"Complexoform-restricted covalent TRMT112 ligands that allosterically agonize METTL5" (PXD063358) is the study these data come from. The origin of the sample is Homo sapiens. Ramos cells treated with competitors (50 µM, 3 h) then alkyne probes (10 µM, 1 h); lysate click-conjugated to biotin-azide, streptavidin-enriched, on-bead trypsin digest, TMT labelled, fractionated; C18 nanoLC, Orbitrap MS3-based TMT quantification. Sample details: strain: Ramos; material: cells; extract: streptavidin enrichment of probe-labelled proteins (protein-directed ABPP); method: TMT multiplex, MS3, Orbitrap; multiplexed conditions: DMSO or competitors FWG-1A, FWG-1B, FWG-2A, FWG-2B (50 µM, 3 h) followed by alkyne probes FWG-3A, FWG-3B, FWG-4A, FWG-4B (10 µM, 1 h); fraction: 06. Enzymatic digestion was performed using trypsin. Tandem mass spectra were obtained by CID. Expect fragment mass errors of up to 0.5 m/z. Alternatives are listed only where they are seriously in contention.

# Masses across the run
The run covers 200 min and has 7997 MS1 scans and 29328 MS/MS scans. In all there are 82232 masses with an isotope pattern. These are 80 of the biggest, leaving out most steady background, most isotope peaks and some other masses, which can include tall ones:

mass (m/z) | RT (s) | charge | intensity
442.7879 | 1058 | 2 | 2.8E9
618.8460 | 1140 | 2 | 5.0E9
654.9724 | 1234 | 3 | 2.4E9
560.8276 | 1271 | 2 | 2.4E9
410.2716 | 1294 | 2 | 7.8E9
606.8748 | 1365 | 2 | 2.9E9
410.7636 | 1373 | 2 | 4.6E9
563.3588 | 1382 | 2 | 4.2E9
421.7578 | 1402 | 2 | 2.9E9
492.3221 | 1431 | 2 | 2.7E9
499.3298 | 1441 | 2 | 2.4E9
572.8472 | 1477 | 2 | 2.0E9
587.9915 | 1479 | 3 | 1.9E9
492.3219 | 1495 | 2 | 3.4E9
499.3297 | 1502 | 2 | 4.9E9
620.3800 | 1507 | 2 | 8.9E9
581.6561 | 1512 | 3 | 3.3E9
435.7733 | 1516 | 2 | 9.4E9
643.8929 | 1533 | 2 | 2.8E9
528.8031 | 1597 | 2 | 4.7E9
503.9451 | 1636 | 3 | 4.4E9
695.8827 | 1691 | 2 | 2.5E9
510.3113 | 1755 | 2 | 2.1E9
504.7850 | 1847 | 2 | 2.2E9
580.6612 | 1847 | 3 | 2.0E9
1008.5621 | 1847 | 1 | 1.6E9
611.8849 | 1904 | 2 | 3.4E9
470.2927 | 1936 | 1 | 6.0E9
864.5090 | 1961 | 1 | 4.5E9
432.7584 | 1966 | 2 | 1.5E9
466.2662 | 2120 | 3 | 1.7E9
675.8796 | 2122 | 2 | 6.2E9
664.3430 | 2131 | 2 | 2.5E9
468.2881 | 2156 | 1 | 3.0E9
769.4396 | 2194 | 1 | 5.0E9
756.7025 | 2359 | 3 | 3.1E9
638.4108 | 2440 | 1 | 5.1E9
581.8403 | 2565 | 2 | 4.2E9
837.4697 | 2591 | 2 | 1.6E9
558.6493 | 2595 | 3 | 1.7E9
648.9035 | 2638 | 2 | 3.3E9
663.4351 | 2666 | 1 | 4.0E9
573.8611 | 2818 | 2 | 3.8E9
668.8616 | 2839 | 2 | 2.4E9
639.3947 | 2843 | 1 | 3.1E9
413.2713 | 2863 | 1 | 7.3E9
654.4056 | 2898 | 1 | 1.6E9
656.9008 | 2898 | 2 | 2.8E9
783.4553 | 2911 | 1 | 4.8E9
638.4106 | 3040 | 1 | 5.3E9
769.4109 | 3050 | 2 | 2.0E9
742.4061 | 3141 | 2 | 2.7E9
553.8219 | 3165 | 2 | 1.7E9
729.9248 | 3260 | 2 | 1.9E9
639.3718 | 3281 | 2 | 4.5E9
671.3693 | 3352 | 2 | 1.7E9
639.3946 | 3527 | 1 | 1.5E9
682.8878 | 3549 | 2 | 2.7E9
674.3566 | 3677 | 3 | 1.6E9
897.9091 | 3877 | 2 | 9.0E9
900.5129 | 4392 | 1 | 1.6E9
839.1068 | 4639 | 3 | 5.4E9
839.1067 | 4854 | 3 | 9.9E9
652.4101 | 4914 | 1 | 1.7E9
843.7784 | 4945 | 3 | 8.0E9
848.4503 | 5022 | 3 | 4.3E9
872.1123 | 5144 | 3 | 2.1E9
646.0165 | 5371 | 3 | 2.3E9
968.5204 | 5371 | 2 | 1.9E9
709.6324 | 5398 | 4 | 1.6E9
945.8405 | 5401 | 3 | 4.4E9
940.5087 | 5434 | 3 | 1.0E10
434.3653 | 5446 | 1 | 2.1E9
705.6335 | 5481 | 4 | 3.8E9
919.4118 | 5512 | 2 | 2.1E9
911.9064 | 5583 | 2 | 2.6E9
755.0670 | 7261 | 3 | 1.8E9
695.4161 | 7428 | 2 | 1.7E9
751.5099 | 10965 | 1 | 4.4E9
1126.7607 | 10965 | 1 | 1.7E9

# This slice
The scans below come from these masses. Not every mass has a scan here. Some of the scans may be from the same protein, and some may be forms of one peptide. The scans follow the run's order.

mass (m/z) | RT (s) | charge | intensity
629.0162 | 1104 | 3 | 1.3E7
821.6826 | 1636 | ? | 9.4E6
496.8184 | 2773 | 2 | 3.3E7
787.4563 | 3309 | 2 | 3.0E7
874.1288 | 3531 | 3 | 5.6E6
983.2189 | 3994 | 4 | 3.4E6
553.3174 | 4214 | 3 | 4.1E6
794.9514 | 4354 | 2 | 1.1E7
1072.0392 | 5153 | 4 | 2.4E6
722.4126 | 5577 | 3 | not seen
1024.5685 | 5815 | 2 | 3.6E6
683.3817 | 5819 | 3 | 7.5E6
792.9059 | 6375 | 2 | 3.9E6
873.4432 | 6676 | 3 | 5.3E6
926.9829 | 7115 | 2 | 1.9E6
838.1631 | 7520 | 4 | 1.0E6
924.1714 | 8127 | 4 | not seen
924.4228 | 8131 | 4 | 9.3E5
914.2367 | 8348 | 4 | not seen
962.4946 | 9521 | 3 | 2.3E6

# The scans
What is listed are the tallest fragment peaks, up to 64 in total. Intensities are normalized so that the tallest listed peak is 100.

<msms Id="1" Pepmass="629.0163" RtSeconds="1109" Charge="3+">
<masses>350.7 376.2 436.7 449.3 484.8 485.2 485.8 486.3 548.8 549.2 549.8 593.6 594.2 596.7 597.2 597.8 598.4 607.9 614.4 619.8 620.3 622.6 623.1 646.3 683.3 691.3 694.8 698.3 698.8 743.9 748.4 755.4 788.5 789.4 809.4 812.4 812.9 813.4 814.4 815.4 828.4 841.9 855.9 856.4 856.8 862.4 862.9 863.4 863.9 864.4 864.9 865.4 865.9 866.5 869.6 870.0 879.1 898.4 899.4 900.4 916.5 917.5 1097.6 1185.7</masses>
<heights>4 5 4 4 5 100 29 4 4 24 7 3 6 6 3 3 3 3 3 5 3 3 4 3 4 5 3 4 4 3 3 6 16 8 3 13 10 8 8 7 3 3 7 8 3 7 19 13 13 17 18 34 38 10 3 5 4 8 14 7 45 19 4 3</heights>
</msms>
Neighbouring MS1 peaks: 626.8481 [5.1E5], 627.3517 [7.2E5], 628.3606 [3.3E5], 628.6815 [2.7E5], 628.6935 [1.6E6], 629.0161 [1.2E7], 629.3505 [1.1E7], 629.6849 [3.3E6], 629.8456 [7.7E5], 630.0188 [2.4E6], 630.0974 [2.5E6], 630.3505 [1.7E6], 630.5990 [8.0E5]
Ranking:
#1 [TMTpro]-APARPGDQPPPPPQR (confidence 99%)
From: Suppressor APC domain-containing protein 2 (SAPCD2, Q86UD0)
Fragment annotation: {"376.2": "b1", "485.2": "b7++", "549.2": "b8++", "594.2": "y5", "646.3": "b10++", "691.3": "y6", "755.4": "y14++", "788.5": "y7", "789.4": "y7 iso1", "855.9": "b14++", "899.4": "y8-NH3", "900.4": "y8-NH3 iso1", "916.5": "y8", "917.5": "y8 iso1", "1097.6": "b8", "1185.7": "y11"}

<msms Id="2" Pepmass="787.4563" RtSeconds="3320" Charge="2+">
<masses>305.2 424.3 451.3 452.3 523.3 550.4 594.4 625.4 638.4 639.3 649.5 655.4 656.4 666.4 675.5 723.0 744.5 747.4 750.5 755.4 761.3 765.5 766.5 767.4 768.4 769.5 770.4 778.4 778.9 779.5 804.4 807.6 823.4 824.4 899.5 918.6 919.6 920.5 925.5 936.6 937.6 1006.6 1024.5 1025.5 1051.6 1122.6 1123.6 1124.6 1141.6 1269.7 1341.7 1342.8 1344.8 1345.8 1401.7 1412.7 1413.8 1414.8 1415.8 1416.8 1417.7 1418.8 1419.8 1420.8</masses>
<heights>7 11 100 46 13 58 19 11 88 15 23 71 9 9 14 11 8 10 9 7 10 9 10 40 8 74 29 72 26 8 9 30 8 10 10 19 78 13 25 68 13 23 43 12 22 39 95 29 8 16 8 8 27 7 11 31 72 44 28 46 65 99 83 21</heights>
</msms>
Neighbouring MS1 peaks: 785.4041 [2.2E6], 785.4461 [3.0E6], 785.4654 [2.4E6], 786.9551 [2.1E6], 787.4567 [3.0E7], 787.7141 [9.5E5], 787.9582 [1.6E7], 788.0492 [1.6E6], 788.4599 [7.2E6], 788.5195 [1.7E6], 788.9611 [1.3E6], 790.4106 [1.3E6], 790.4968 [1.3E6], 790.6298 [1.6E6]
Ranking:
#1 [TMTpro]-FADEGTVVK[TMTpro] (confidence 99%)
From: Putative E3 ubiquitin-protein ligase UBR7 (UBR7, Q8N806)
Fragment annotation: {"424.3": "a1", "451.3": "y1", "523.3": "b2", "550.4": "y2", "638.4": "b3", "639.3": "b3 iso1", "649.5": "y3", "750.5": "y4", "767.4": "b4", "768.4": "b4 iso1", "778.4": "parent-H2O++", "807.6": "y5", "824.4": "b5", "918.6": "y6-H2O", "925.5": "b6", "936.6": "y6", "937.6": "y6 iso1", "1006.6": "b7-H2O", "1024.5": "b7", "1025.5": "b7 iso1", "1051.6": "y7", "1122.6": "y8", "1123.6": "b8", "1124.6": "b8 iso1"}

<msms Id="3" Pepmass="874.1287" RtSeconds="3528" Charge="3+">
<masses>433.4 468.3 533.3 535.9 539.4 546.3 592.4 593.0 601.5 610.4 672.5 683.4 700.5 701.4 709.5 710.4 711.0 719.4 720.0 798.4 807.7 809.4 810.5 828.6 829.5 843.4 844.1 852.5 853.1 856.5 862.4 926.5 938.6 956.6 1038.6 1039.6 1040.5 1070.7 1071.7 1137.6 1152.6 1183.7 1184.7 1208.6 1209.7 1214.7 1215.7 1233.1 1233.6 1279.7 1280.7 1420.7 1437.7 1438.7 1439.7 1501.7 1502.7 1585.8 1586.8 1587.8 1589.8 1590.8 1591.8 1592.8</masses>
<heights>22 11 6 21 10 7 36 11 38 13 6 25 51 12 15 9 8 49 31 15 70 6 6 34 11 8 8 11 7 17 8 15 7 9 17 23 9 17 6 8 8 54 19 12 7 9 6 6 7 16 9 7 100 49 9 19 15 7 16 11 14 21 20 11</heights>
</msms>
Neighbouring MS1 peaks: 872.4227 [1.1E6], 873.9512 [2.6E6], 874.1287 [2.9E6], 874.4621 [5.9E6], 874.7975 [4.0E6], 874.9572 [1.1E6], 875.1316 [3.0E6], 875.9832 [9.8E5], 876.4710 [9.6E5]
Ranking:
#1 [TMTpro]-GAPAVQQNIPSTLLQDHENQR (confidence 99%)
From: Actin nucleation-promoting factor WAS (WAS, P42768)
Fragment annotation: {"433.4": "b2", "535.9": "b8++", "546.3": "y4", "592.4": "b9++ or y15-H2O+++", "601.5": "b4", "672.5": "a5", "683.4": "y5", "700.5": "b5", "701.4": "b5 iso1", "719.4": "y12++", "798.4": "y6", "810.5": "b6-H2O", "828.6": "b6", "829.5": "b6 iso1", "926.5": "y7", "938.6": "b7-H2O", "956.6": "b7", "1039.6": "y8", "1040.5": "y8 iso1", "1070.7": "b8", "1071.7": "b8 iso1", "1152.6": "y9", "1183.7": "b9", "1184.7": "b9 iso1", "1214.7": "b20-H2O++", "1420.7": "y12-NH3", "1437.7": "y12", "1438.7": "y12 iso1"}

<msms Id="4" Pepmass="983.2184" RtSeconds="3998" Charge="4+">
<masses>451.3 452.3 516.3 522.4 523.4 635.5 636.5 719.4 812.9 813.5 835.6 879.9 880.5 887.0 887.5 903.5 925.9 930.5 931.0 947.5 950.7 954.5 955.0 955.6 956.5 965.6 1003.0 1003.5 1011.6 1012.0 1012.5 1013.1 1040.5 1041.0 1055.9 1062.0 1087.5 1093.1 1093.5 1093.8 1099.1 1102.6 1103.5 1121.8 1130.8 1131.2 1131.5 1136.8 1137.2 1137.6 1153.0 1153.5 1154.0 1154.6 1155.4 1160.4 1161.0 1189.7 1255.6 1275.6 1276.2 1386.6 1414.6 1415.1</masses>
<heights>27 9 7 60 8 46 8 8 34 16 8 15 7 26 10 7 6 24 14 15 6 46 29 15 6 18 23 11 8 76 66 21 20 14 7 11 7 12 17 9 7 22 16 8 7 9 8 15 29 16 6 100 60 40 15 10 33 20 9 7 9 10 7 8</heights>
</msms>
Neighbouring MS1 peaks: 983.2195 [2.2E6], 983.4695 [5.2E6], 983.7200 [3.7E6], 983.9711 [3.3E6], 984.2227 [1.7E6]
Ranking:
#1 [TMTpro]-ANDGGLAAGAPAM[Oxidation]HM[Oxidation]ASYGPEPC[Carbamidomethyl]TDNSDSLIAK[TMTpro] (confidence 90%)
From: A-kinase anchor protein 8 (AKAP8, O43823)
Fragment annotation: {"451.3": "y1", "452.3": "y1 iso1", "522.4": "y2", "523.4": "y2 iso1", "635.5": "y3", "636.5": "y3 iso1", "719.4": "b5", "812.9": "y12++", "835.6": "y5", "887.0": "b16++", "903.5": "b7", "925.9": "y14++", "930.5": "b17++", "950.7": "y6", "954.5": "y15++", "1003.0": "b18-H2O++", "1012.0": "b18++", "1040.5": "b19++", "1102.6": "b10", "1103.5": "b10 iso1", "1153.5": "b21++", "1414.6": "y23++"}

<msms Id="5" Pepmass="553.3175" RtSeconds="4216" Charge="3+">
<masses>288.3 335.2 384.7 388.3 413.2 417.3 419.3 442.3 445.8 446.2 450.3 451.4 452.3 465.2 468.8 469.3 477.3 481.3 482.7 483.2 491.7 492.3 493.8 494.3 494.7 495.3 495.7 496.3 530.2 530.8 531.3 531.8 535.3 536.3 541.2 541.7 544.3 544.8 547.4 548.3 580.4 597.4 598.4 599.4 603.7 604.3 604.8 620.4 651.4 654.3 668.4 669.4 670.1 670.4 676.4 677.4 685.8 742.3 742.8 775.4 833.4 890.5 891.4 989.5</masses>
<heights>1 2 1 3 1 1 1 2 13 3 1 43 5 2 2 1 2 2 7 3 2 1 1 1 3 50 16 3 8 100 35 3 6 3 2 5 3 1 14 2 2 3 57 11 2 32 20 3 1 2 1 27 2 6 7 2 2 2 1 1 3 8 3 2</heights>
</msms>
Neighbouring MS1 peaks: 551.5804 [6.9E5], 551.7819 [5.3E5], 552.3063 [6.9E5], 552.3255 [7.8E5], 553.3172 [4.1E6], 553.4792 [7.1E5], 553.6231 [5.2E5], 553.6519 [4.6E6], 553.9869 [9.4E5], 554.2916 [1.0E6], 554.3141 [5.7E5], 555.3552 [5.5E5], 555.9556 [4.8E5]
Ranking: unassigned

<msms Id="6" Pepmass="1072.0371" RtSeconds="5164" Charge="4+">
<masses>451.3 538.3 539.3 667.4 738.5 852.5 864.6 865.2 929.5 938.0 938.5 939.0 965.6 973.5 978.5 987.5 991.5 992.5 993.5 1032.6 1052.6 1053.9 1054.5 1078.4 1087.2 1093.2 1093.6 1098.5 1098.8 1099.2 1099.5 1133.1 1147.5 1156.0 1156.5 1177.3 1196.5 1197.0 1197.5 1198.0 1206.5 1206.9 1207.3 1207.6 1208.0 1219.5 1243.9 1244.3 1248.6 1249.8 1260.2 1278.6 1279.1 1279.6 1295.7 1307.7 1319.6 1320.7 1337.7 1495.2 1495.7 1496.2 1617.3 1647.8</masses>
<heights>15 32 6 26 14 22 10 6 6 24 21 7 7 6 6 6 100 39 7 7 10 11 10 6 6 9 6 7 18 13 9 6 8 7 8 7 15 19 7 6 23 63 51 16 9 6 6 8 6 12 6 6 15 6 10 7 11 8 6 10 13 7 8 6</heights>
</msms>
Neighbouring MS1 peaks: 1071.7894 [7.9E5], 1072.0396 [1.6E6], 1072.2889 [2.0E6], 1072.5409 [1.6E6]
Ranking:
#1 [TMTpro]-VEQNSEPC[Carbamidomethyl]AGSSSESDLQ[Deamidated]TVFK[TMTpro]NESLNAESK[TMTpro] (confidence 50%)
#2 [TMTpro]-VEQNSEPC[Carbamidomethyl]AGSSSESDLQTVFK[TMTpro]NESLNAESK[TMTpro] as its M+1 isotope (confidence 35%)
#3 something else (confidence 15%)
The extra dalton could be deamidation or an isotope peak.
From: Putative E3 ubiquitin-protein ligase UBR7 (UBR7, Q8N806)
Fragment annotation under the best match: {"451.3": "y1", "538.3": "y2", "539.3": "y2 iso1", "667.4": "y3", "738.5": "y4", "852.5": "y5", "864.6": "y10++", "938.0": "y11++", "965.6": "y6", "973.5": "b6-H2O", "987.5": "y12++", "991.5": "b6", "992.5": "b6 iso1", "1032.6": "b17-H2O++", "1052.6": "y7", "1099.2": "y25+++", "1147.5": "b19-H2O++", "1156.5": "b19++", "1197.0": "b20-H2O++", "1206.5": "b20++", "1248.6": "b8", "1260.2": "y17++", "1278.6": "y9-NH3", "1279.6": "b21++", "1295.7": "y9", "1319.6": "b9", "1320.7": "b9 iso1", "1495.7": "b22++", "1617.3": "b24++", "1647.8": "y25++"}

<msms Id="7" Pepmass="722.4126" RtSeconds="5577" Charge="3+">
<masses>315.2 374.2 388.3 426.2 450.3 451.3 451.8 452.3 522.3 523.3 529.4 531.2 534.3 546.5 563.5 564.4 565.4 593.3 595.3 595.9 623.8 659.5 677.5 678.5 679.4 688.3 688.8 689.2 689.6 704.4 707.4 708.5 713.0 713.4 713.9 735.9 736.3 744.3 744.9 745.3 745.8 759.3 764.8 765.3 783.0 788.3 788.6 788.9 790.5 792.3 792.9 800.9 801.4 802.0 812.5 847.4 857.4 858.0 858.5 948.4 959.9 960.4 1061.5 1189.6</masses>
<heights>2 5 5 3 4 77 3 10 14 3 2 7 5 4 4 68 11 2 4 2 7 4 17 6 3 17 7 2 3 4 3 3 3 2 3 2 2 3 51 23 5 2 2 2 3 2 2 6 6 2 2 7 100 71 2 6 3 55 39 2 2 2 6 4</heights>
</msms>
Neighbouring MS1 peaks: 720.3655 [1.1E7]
Ranking:
#1 [TMTpro]-GGDPSETLQGELILK[TMTpro] (confidence 99%)
From: Rho guanine nucleotide exchange factor 18 (ARHGEF18, Q6ZSZ5)
Fragment annotation: {"451.3": "y1", "522.3": "b8-H2O++", "531.2": "b8++", "534.3": "b3", "564.4": "y2", "565.4": "y2 iso1", "595.3": "b9++", "623.8": "b10++", "659.5": "y3-H2O", "677.5": "y3", "678.5": "y3 iso1", "688.3": "b11++", "744.9": "b12++", "790.5": "y4", "801.4": "b13++", "847.4": "b6", "858.0": "b14++", "948.4": "b7", "1061.5": "b8", "1189.6": "b9"}

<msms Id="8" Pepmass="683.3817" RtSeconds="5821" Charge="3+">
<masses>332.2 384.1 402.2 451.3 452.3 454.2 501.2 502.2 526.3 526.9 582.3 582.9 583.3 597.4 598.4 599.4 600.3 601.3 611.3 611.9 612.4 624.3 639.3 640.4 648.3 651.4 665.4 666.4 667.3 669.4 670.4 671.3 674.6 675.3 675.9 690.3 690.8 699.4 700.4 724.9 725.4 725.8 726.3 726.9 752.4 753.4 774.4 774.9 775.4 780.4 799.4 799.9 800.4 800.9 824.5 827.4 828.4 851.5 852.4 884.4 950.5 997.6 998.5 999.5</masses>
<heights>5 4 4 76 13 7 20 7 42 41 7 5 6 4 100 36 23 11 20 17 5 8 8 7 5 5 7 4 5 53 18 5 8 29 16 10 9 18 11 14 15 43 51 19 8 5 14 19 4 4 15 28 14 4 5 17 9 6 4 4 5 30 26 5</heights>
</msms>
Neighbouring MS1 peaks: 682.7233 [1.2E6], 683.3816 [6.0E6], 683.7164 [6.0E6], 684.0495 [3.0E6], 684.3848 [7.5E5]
Ranking:
#1 DQSAVVVQGLPEGVAFK[TMTpro] (confidence 99%)
From: General transcription factor II-I (GTF2I, P78347)
Fragment annotation: {"384.1": "b4-H2O", "402.2": "b4", "451.3": "y1", "452.3": "y1 iso1", "501.2": "b5", "502.2": "b5 iso1", "526.3": "y7++", "582.3": "b6-H2O", "582.9": "y8++", "598.4": "y2", "599.4": "y2 iso1", "611.3": "y9++", "651.4": "y3-H2O", "669.4": "y3", "670.4": "y3 iso1", "675.3": "y10++", "690.3": "b14++", "699.4": "b7", "724.9": "y11++", "726.3": "b15++", "774.9": "y12++", "799.9": "b16++", "827.4": "b8", "828.4": "b8 iso1", "884.4": "b9", "997.6": "b10"}

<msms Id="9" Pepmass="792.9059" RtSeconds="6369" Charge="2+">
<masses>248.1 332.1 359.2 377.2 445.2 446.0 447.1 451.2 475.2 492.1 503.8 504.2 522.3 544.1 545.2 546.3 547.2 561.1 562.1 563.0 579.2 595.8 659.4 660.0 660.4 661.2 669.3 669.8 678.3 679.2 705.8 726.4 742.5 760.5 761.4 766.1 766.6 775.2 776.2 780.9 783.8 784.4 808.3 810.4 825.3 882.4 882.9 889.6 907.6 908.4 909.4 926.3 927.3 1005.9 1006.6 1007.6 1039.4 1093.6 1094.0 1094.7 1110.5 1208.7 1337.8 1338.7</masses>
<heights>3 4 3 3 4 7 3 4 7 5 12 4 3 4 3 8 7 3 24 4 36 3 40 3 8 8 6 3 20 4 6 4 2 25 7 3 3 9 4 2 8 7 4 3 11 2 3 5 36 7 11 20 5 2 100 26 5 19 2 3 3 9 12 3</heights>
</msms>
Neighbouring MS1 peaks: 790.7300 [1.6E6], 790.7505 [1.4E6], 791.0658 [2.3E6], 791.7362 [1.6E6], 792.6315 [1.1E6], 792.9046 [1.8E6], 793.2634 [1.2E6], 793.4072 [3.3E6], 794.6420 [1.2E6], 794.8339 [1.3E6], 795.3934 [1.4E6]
Ranking:
#1 [TMTpro]-GLAITFVSDEND (confidence 99%)
From: ATP-dependent RNA helicase DDX39A (DDX39A, O00148) (or a close relative)
Fragment annotation: {"248.1": "y2", "359.2": "y3-H2O", "377.2": "y3", "492.1": "y4", "546.3": "b3", "561.1": "y5-H2O", "562.1": "y5-NH3", "563.0": "y5-NH3 iso1", "579.2": "y5", "659.4": "b4", "678.3": "y6", "679.2": "y6 iso1", "742.5": "b5-H2O", "760.5": "b5", "761.4": "b5 iso1", "808.3": "y7-NH3", "825.3": "y7", "889.6": "b6-H2O", "907.6": "b6", "909.4": "y8-NH3", "926.3": "y8", "927.3": "y8 iso1", "1006.6": "b7", "1007.6": "b7 iso1", "1039.4": "y9", "1093.6": "b8", "1110.5": "y10", "1208.7": "b9", "1337.8": "b10", "1338.7": "b10 iso1"}

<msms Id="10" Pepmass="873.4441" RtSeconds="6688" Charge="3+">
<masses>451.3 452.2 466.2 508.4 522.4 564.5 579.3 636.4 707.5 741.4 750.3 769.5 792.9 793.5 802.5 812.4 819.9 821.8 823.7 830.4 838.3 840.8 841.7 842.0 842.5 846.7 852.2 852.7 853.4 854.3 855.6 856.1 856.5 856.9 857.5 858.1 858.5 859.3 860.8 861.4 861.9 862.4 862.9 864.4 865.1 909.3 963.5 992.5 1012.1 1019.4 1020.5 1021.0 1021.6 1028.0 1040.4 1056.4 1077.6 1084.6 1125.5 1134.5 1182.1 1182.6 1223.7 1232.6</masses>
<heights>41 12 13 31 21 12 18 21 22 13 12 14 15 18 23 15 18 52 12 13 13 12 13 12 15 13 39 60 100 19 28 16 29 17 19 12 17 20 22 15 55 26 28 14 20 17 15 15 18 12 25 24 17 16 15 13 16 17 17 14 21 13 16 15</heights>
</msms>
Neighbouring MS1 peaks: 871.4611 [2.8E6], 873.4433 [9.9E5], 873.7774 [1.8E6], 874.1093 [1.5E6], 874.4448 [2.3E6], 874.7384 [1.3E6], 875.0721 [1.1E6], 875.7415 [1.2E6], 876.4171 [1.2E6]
Ranking: none found

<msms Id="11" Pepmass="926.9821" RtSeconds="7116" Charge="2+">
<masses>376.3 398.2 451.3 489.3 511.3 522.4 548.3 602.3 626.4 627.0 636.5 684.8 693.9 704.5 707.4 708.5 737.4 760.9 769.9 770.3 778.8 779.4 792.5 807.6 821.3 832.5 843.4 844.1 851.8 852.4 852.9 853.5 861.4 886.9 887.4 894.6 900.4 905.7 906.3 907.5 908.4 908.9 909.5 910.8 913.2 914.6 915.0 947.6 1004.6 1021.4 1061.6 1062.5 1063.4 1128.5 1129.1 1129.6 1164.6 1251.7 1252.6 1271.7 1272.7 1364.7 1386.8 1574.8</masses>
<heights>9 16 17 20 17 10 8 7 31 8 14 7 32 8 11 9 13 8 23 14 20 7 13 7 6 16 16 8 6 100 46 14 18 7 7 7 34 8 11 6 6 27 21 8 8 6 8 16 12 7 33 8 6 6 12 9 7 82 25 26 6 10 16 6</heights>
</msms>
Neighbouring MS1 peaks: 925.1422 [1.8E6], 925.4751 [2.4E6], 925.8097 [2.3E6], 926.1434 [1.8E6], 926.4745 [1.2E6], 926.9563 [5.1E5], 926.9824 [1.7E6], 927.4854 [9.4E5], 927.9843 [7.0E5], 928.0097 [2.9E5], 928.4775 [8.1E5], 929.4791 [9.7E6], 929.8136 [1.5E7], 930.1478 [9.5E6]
Ranking:
#1 [TMTpro]-ALSQQDGGPLDSTFI (confidence 99%)
From: Suppressor APC domain-containing protein 2 (SAPCD2, Q86UD0)
Fragment annotation: {"376.3": "b1", "489.3": "b2", "548.3": "a3", "704.5": "b4", "792.5": "y7", "832.5": "b5", "906.3": "y9", "907.5": "y9 iso1", "947.6": "b6", "1004.6": "b7", "1021.4": "y10", "1061.6": "b8", "1062.5": "b8 iso1", "1271.7": "b10", "1272.7": "b10 iso1", "1364.7": "y13", "1386.8": "b11", "1574.8": "b13"}

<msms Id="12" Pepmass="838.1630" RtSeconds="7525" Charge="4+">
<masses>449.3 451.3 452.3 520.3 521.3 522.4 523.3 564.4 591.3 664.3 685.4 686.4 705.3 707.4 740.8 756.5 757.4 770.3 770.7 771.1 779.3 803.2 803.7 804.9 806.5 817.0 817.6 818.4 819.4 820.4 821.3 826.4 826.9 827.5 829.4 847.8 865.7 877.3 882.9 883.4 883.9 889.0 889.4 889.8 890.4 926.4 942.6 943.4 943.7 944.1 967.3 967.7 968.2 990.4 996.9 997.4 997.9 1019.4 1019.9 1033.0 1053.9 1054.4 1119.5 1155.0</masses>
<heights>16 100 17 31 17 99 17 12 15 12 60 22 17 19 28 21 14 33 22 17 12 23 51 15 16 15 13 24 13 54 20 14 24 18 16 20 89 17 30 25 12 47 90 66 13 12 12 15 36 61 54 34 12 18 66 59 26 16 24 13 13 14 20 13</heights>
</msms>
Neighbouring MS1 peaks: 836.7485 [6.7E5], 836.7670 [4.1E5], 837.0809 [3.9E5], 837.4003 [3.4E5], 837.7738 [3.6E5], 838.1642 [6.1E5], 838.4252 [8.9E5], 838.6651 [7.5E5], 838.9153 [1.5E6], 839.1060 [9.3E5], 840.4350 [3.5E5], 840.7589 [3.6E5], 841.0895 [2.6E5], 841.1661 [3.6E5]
Ranking:
#1 [TMTpro]-SEIESDGHEFEAESWSLAVDAAYAK[TMTpro] (confidence 99%)
From: Rho guanine nucleotide exchange factor 18 (ARHGEF18, Q6ZSZ5)
Fragment annotation: {"451.3": "y1", "452.3": "y1 iso1", "522.4": "y2", "523.3": "y2 iso1", "685.4": "y3", "686.4": "y3 iso1", "756.5": "y4", "818.4": "b12++", "827.5": "y5", "882.9": "b13++", "926.4": "b14++", "942.6": "y6", "944.1": "y23+++", "1019.4": "b15++", "1119.5": "b17++", "1155.0": "b18++"}

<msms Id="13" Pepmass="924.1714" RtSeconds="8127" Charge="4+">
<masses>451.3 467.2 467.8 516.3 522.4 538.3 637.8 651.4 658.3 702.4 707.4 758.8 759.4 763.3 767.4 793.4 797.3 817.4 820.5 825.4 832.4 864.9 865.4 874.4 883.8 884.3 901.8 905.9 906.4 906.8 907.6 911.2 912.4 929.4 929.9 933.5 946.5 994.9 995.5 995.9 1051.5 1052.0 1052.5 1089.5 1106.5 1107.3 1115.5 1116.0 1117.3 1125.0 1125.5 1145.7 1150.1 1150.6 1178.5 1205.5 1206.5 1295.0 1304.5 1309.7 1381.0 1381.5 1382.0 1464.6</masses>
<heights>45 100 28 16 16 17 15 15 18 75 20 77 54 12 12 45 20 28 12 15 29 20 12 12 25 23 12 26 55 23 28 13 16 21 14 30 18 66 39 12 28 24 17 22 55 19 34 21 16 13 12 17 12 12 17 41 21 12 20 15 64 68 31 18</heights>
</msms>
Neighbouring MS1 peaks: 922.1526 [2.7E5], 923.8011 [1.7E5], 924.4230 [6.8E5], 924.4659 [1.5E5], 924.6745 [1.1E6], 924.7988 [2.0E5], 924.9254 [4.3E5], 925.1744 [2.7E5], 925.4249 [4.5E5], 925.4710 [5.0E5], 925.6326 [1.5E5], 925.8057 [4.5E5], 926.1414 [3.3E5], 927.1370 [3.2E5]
Ranking:
#1 [TMTpro]-RPYPDPEDEIPDEMIQC[Carbamidomethyl]VVC[Carbamidomethyl]EDWFHGR (confidence 99%)
From: Putative E3 ubiquitin-protein ligase UBR7 (UBR7, Q8N806)
Fragment annotation: {"467.2": "b5++", "516.3": "y4", "637.8": "b8++", "702.4": "y5", "758.8": "b10++", "817.4": "y6", "864.9": "b12++", "929.9": "b13++", "933.5": "b5", "946.5": "y7", "994.9": "b14++", "1051.5": "b15++", "1089.5": "y17++", "1106.5": "y8", "1107.3": "y8 iso1", "1115.5": "b16++", "1205.5": "y9", "1206.5": "y9 iso1", "1304.5": "y10", "1381.5": "y22++", "1464.6": "y11"}

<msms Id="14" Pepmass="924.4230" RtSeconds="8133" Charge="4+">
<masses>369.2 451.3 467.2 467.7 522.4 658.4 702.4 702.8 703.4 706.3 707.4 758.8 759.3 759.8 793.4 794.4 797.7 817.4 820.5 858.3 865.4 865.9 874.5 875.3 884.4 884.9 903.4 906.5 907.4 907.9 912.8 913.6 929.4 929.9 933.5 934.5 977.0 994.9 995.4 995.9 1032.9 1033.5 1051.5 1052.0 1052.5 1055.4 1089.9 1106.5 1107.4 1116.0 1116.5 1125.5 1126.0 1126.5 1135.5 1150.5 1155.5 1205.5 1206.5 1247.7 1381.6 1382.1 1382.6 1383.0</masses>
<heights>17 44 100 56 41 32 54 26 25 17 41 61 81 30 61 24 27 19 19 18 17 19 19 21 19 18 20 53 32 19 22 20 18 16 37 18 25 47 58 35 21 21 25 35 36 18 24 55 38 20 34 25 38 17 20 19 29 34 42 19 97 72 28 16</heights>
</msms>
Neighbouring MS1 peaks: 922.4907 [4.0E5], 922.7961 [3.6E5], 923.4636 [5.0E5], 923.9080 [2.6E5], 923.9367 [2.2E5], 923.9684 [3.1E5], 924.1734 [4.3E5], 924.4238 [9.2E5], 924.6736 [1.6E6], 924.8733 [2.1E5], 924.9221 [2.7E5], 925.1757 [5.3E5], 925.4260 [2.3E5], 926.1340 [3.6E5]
Ranking:
#1 [TMTpro]-RPYPDPEDEIPDEMIQC[Carbamidomethyl]VVC[Carbamidomethyl]EDWFHGR as its M+1 isotope (confidence 90%)
From: Putative E3 ubiquitin-protein ligase UBR7 (UBR7, Q8N806)
Fragment annotation: {"369.2": "y3", "467.2": "b5++", "702.4": "y5", "758.8": "b10++", "817.4": "y6", "929.9": "b13++", "933.5": "b5", "934.5": "b5 iso1", "995.4": "b14++", "1052.0": "b15++", "1089.9": "y17++", "1106.5": "y8", "1107.4": "y8 iso1", "1116.0": "b16++", "1205.5": "y9"}

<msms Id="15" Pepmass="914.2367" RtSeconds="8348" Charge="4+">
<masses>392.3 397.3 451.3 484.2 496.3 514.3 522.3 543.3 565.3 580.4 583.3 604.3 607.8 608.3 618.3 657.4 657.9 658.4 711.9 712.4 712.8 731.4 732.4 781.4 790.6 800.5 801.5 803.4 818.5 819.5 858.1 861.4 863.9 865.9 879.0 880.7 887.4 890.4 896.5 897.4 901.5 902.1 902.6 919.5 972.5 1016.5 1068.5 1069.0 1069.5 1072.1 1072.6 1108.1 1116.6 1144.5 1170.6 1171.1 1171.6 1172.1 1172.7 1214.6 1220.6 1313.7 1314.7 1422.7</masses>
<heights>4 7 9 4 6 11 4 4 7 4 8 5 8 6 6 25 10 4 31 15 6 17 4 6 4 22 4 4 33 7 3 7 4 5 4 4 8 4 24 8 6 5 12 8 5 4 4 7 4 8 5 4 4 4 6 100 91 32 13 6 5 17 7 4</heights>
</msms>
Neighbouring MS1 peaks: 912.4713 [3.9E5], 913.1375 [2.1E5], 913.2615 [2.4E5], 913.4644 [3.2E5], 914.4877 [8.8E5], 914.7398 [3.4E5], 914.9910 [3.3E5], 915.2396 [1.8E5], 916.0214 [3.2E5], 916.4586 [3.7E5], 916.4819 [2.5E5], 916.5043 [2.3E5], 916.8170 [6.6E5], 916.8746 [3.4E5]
Ranking:
#1 [TMTpro]-SPEISPGLEVPTPPVQGLEPPVLEC[Carbamidomethyl]M[Oxidation]EK[TMTpro] (confidence 99%)
From: Rho guanine nucleotide exchange factor 18 (ARHGEF18, Q6ZSZ5)
Fragment annotation: {"392.3": "b1", "451.3": "y1", "565.3": "y6++", "580.4": "y2", "607.8": "b9++", "618.3": "b3", "657.4": "b10++", "711.9": "y9++", "731.4": "b4", "732.4": "b4 iso1", "800.5": "b5-H2O", "801.5": "b5-H2O iso1", "818.5": "b5", "819.5": "b5 iso1", "861.4": "y12++", "887.4": "y4", "972.5": "b7", "1016.5": "y5", "1072.1": "y16++", "1116.6": "b19++", "1171.1": "y18++", "1214.6": "b9", "1220.6": "y19++", "1313.7": "b10", "1314.7": "b10 iso1", "1422.7": "y9"}

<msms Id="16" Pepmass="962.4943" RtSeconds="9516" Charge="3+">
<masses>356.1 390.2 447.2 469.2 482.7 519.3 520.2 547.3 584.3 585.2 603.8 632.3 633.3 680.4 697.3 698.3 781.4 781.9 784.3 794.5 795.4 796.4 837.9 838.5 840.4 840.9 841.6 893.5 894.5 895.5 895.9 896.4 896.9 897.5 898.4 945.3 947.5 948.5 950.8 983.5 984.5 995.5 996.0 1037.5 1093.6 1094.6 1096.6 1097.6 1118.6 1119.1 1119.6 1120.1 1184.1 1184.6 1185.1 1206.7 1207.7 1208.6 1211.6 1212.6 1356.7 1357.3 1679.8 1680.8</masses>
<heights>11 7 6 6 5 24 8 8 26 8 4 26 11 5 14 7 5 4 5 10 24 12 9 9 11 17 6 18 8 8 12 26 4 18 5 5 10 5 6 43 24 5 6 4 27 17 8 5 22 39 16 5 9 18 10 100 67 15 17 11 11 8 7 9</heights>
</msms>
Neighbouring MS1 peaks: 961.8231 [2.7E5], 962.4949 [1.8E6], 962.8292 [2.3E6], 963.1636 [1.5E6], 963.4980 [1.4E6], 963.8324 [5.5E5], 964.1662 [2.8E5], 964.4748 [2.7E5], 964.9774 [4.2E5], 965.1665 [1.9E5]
Ranking:
#1 [TMTpro]-FEVNVAELPEEIDISTYIEQSR (confidence 99%)
From: ATP-dependent RNA helicase DDX39A (DDX39A, O00148)
Fragment annotation: {"390.2": "y3", "447.2": "b5++", "482.7": "b6++", "519.3": "y4", "520.2": "y4 iso1", "547.3": "b7++", "603.8": "b8++", "632.3": "y5", "633.3": "y5 iso1", "680.4": "b3", "781.4": "b11++", "794.5": "b4", "795.4": "y6", "796.4": "y6 iso1", "837.9": "b12++", "840.4": "y14++", "893.5": "b5", "894.5": "b5 iso1", "895.9": "b13++", "896.4": "y7", "947.5": "b6-NH3", "948.5": "b6-NH3 iso1", "983.5": "y8", "984.5": "y8 iso1", "996.0": "b15++", "1093.6": "b7", "1094.6": "b7 iso1", "1096.6": "y9", "1097.6": "y9 iso1", "1119.1": "b17-H2O++", "1184.6": "b18++", "1206.7": "b8", "1207.7": "b8 iso1", "1211.6": "y10", "1212.6": "y10 iso1", "1356.7": "b21++", "1679.8": "y14", "1680.8": "y14 iso1"}

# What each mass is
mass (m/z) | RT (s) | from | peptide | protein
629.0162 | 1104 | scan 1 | [TMTpro]-APARPGDQPPPPPQR | SAPCD2
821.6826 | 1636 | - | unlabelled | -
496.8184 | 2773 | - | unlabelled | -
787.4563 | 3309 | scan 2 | [TMTpro]-FADEGTVVK[TMTpro] | UBR7
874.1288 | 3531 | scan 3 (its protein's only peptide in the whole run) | [TMTpro]-GAPAVQQNIPSTLLQDHENQR | WAS (rests on one peptide)
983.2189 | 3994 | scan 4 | [TMTpro]-ANDGGLAAGAPAM[Oxidation]HM[Oxidation]ASYGPEPC[Carbamidomethyl]TDNSDSLIAK[TMTpro] | AKAP8
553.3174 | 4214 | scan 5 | unlabelled | -
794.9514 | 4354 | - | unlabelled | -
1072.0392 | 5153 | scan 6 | [TMTpro]-VEQNSEPC[Carbamidomethyl]AGSSSESDLQ[Deamidated]TVFK[TMTpro]NESLNAESK[TMTpro] (uncertain) | UBR7
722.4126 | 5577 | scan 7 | [TMTpro]-GGDPSETLQGELILK[TMTpro] | ARHGEF18
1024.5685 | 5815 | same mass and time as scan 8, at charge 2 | DQSAVVVQGLPEGVAFK[TMTpro] | GTF2I
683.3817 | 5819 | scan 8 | DQSAVVVQGLPEGVAFK[TMTpro] | GTF2I
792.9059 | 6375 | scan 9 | [TMTpro]-GLAITFVSDEND | DDX39A (or a close relative)
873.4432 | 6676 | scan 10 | unlabelled | -
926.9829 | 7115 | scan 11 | [TMTpro]-ALSQQDGGPLDSTFI | SAPCD2
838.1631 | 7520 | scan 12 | [TMTpro]-SEIESDGHEFEAESWSLAVDAAYAK[TMTpro] | ARHGEF18
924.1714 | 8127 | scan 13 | [TMTpro]-RPYPDPEDEIPDEMIQC[Carbamidomethyl]VVC[Carbamidomethyl]EDWFHGR | UBR7
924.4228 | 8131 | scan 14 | [TMTpro]-RPYPDPEDEIPDEMIQC[Carbamidomethyl]VVC[Carbamidomethyl]EDWFHGR as its M+1 isotope | UBR7
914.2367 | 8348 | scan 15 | [TMTpro]-SPEISPGLEVPTPPVQGLEPPVLEC[Carbamidomethyl]M[Oxidation]EK[TMTpro] | ARHGEF18
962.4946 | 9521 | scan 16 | [TMTpro]-FEVNVAELPEEIDISTYIEQSR | DDX39A

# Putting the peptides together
- Scans 1 and 11: 2 peptides of Suppressor APC domain-containing protein 2 (SAPCD2, Q86UD0). These scans cover residues 108-122 and 380-394 of its 394 residues.
- Scans 2, 6, 13 and 14: 3 peptides of Putative E3 ubiquitin-protein ligase UBR7 (UBR7, Q8N806). These scans cover residues 139-165, 253-283 and 390-398 of its 425 residues.
- Scans 7, 12 and 15: 3 peptides of Rho guanine nucleotide exchange factor 18 (ARHGEF18, Q6ZSZ5). These scans cover residues 165-192, 415-439 and 859-873 of its 1361 residues.
- Scans 9 and 16: 2 peptides of ATP-dependent RNA helicase DDX39A (DDX39A, O00148). These scans cover residues 384-395 and 406-427 of its 427 residues. 1 of the peptides could also come from a close relative.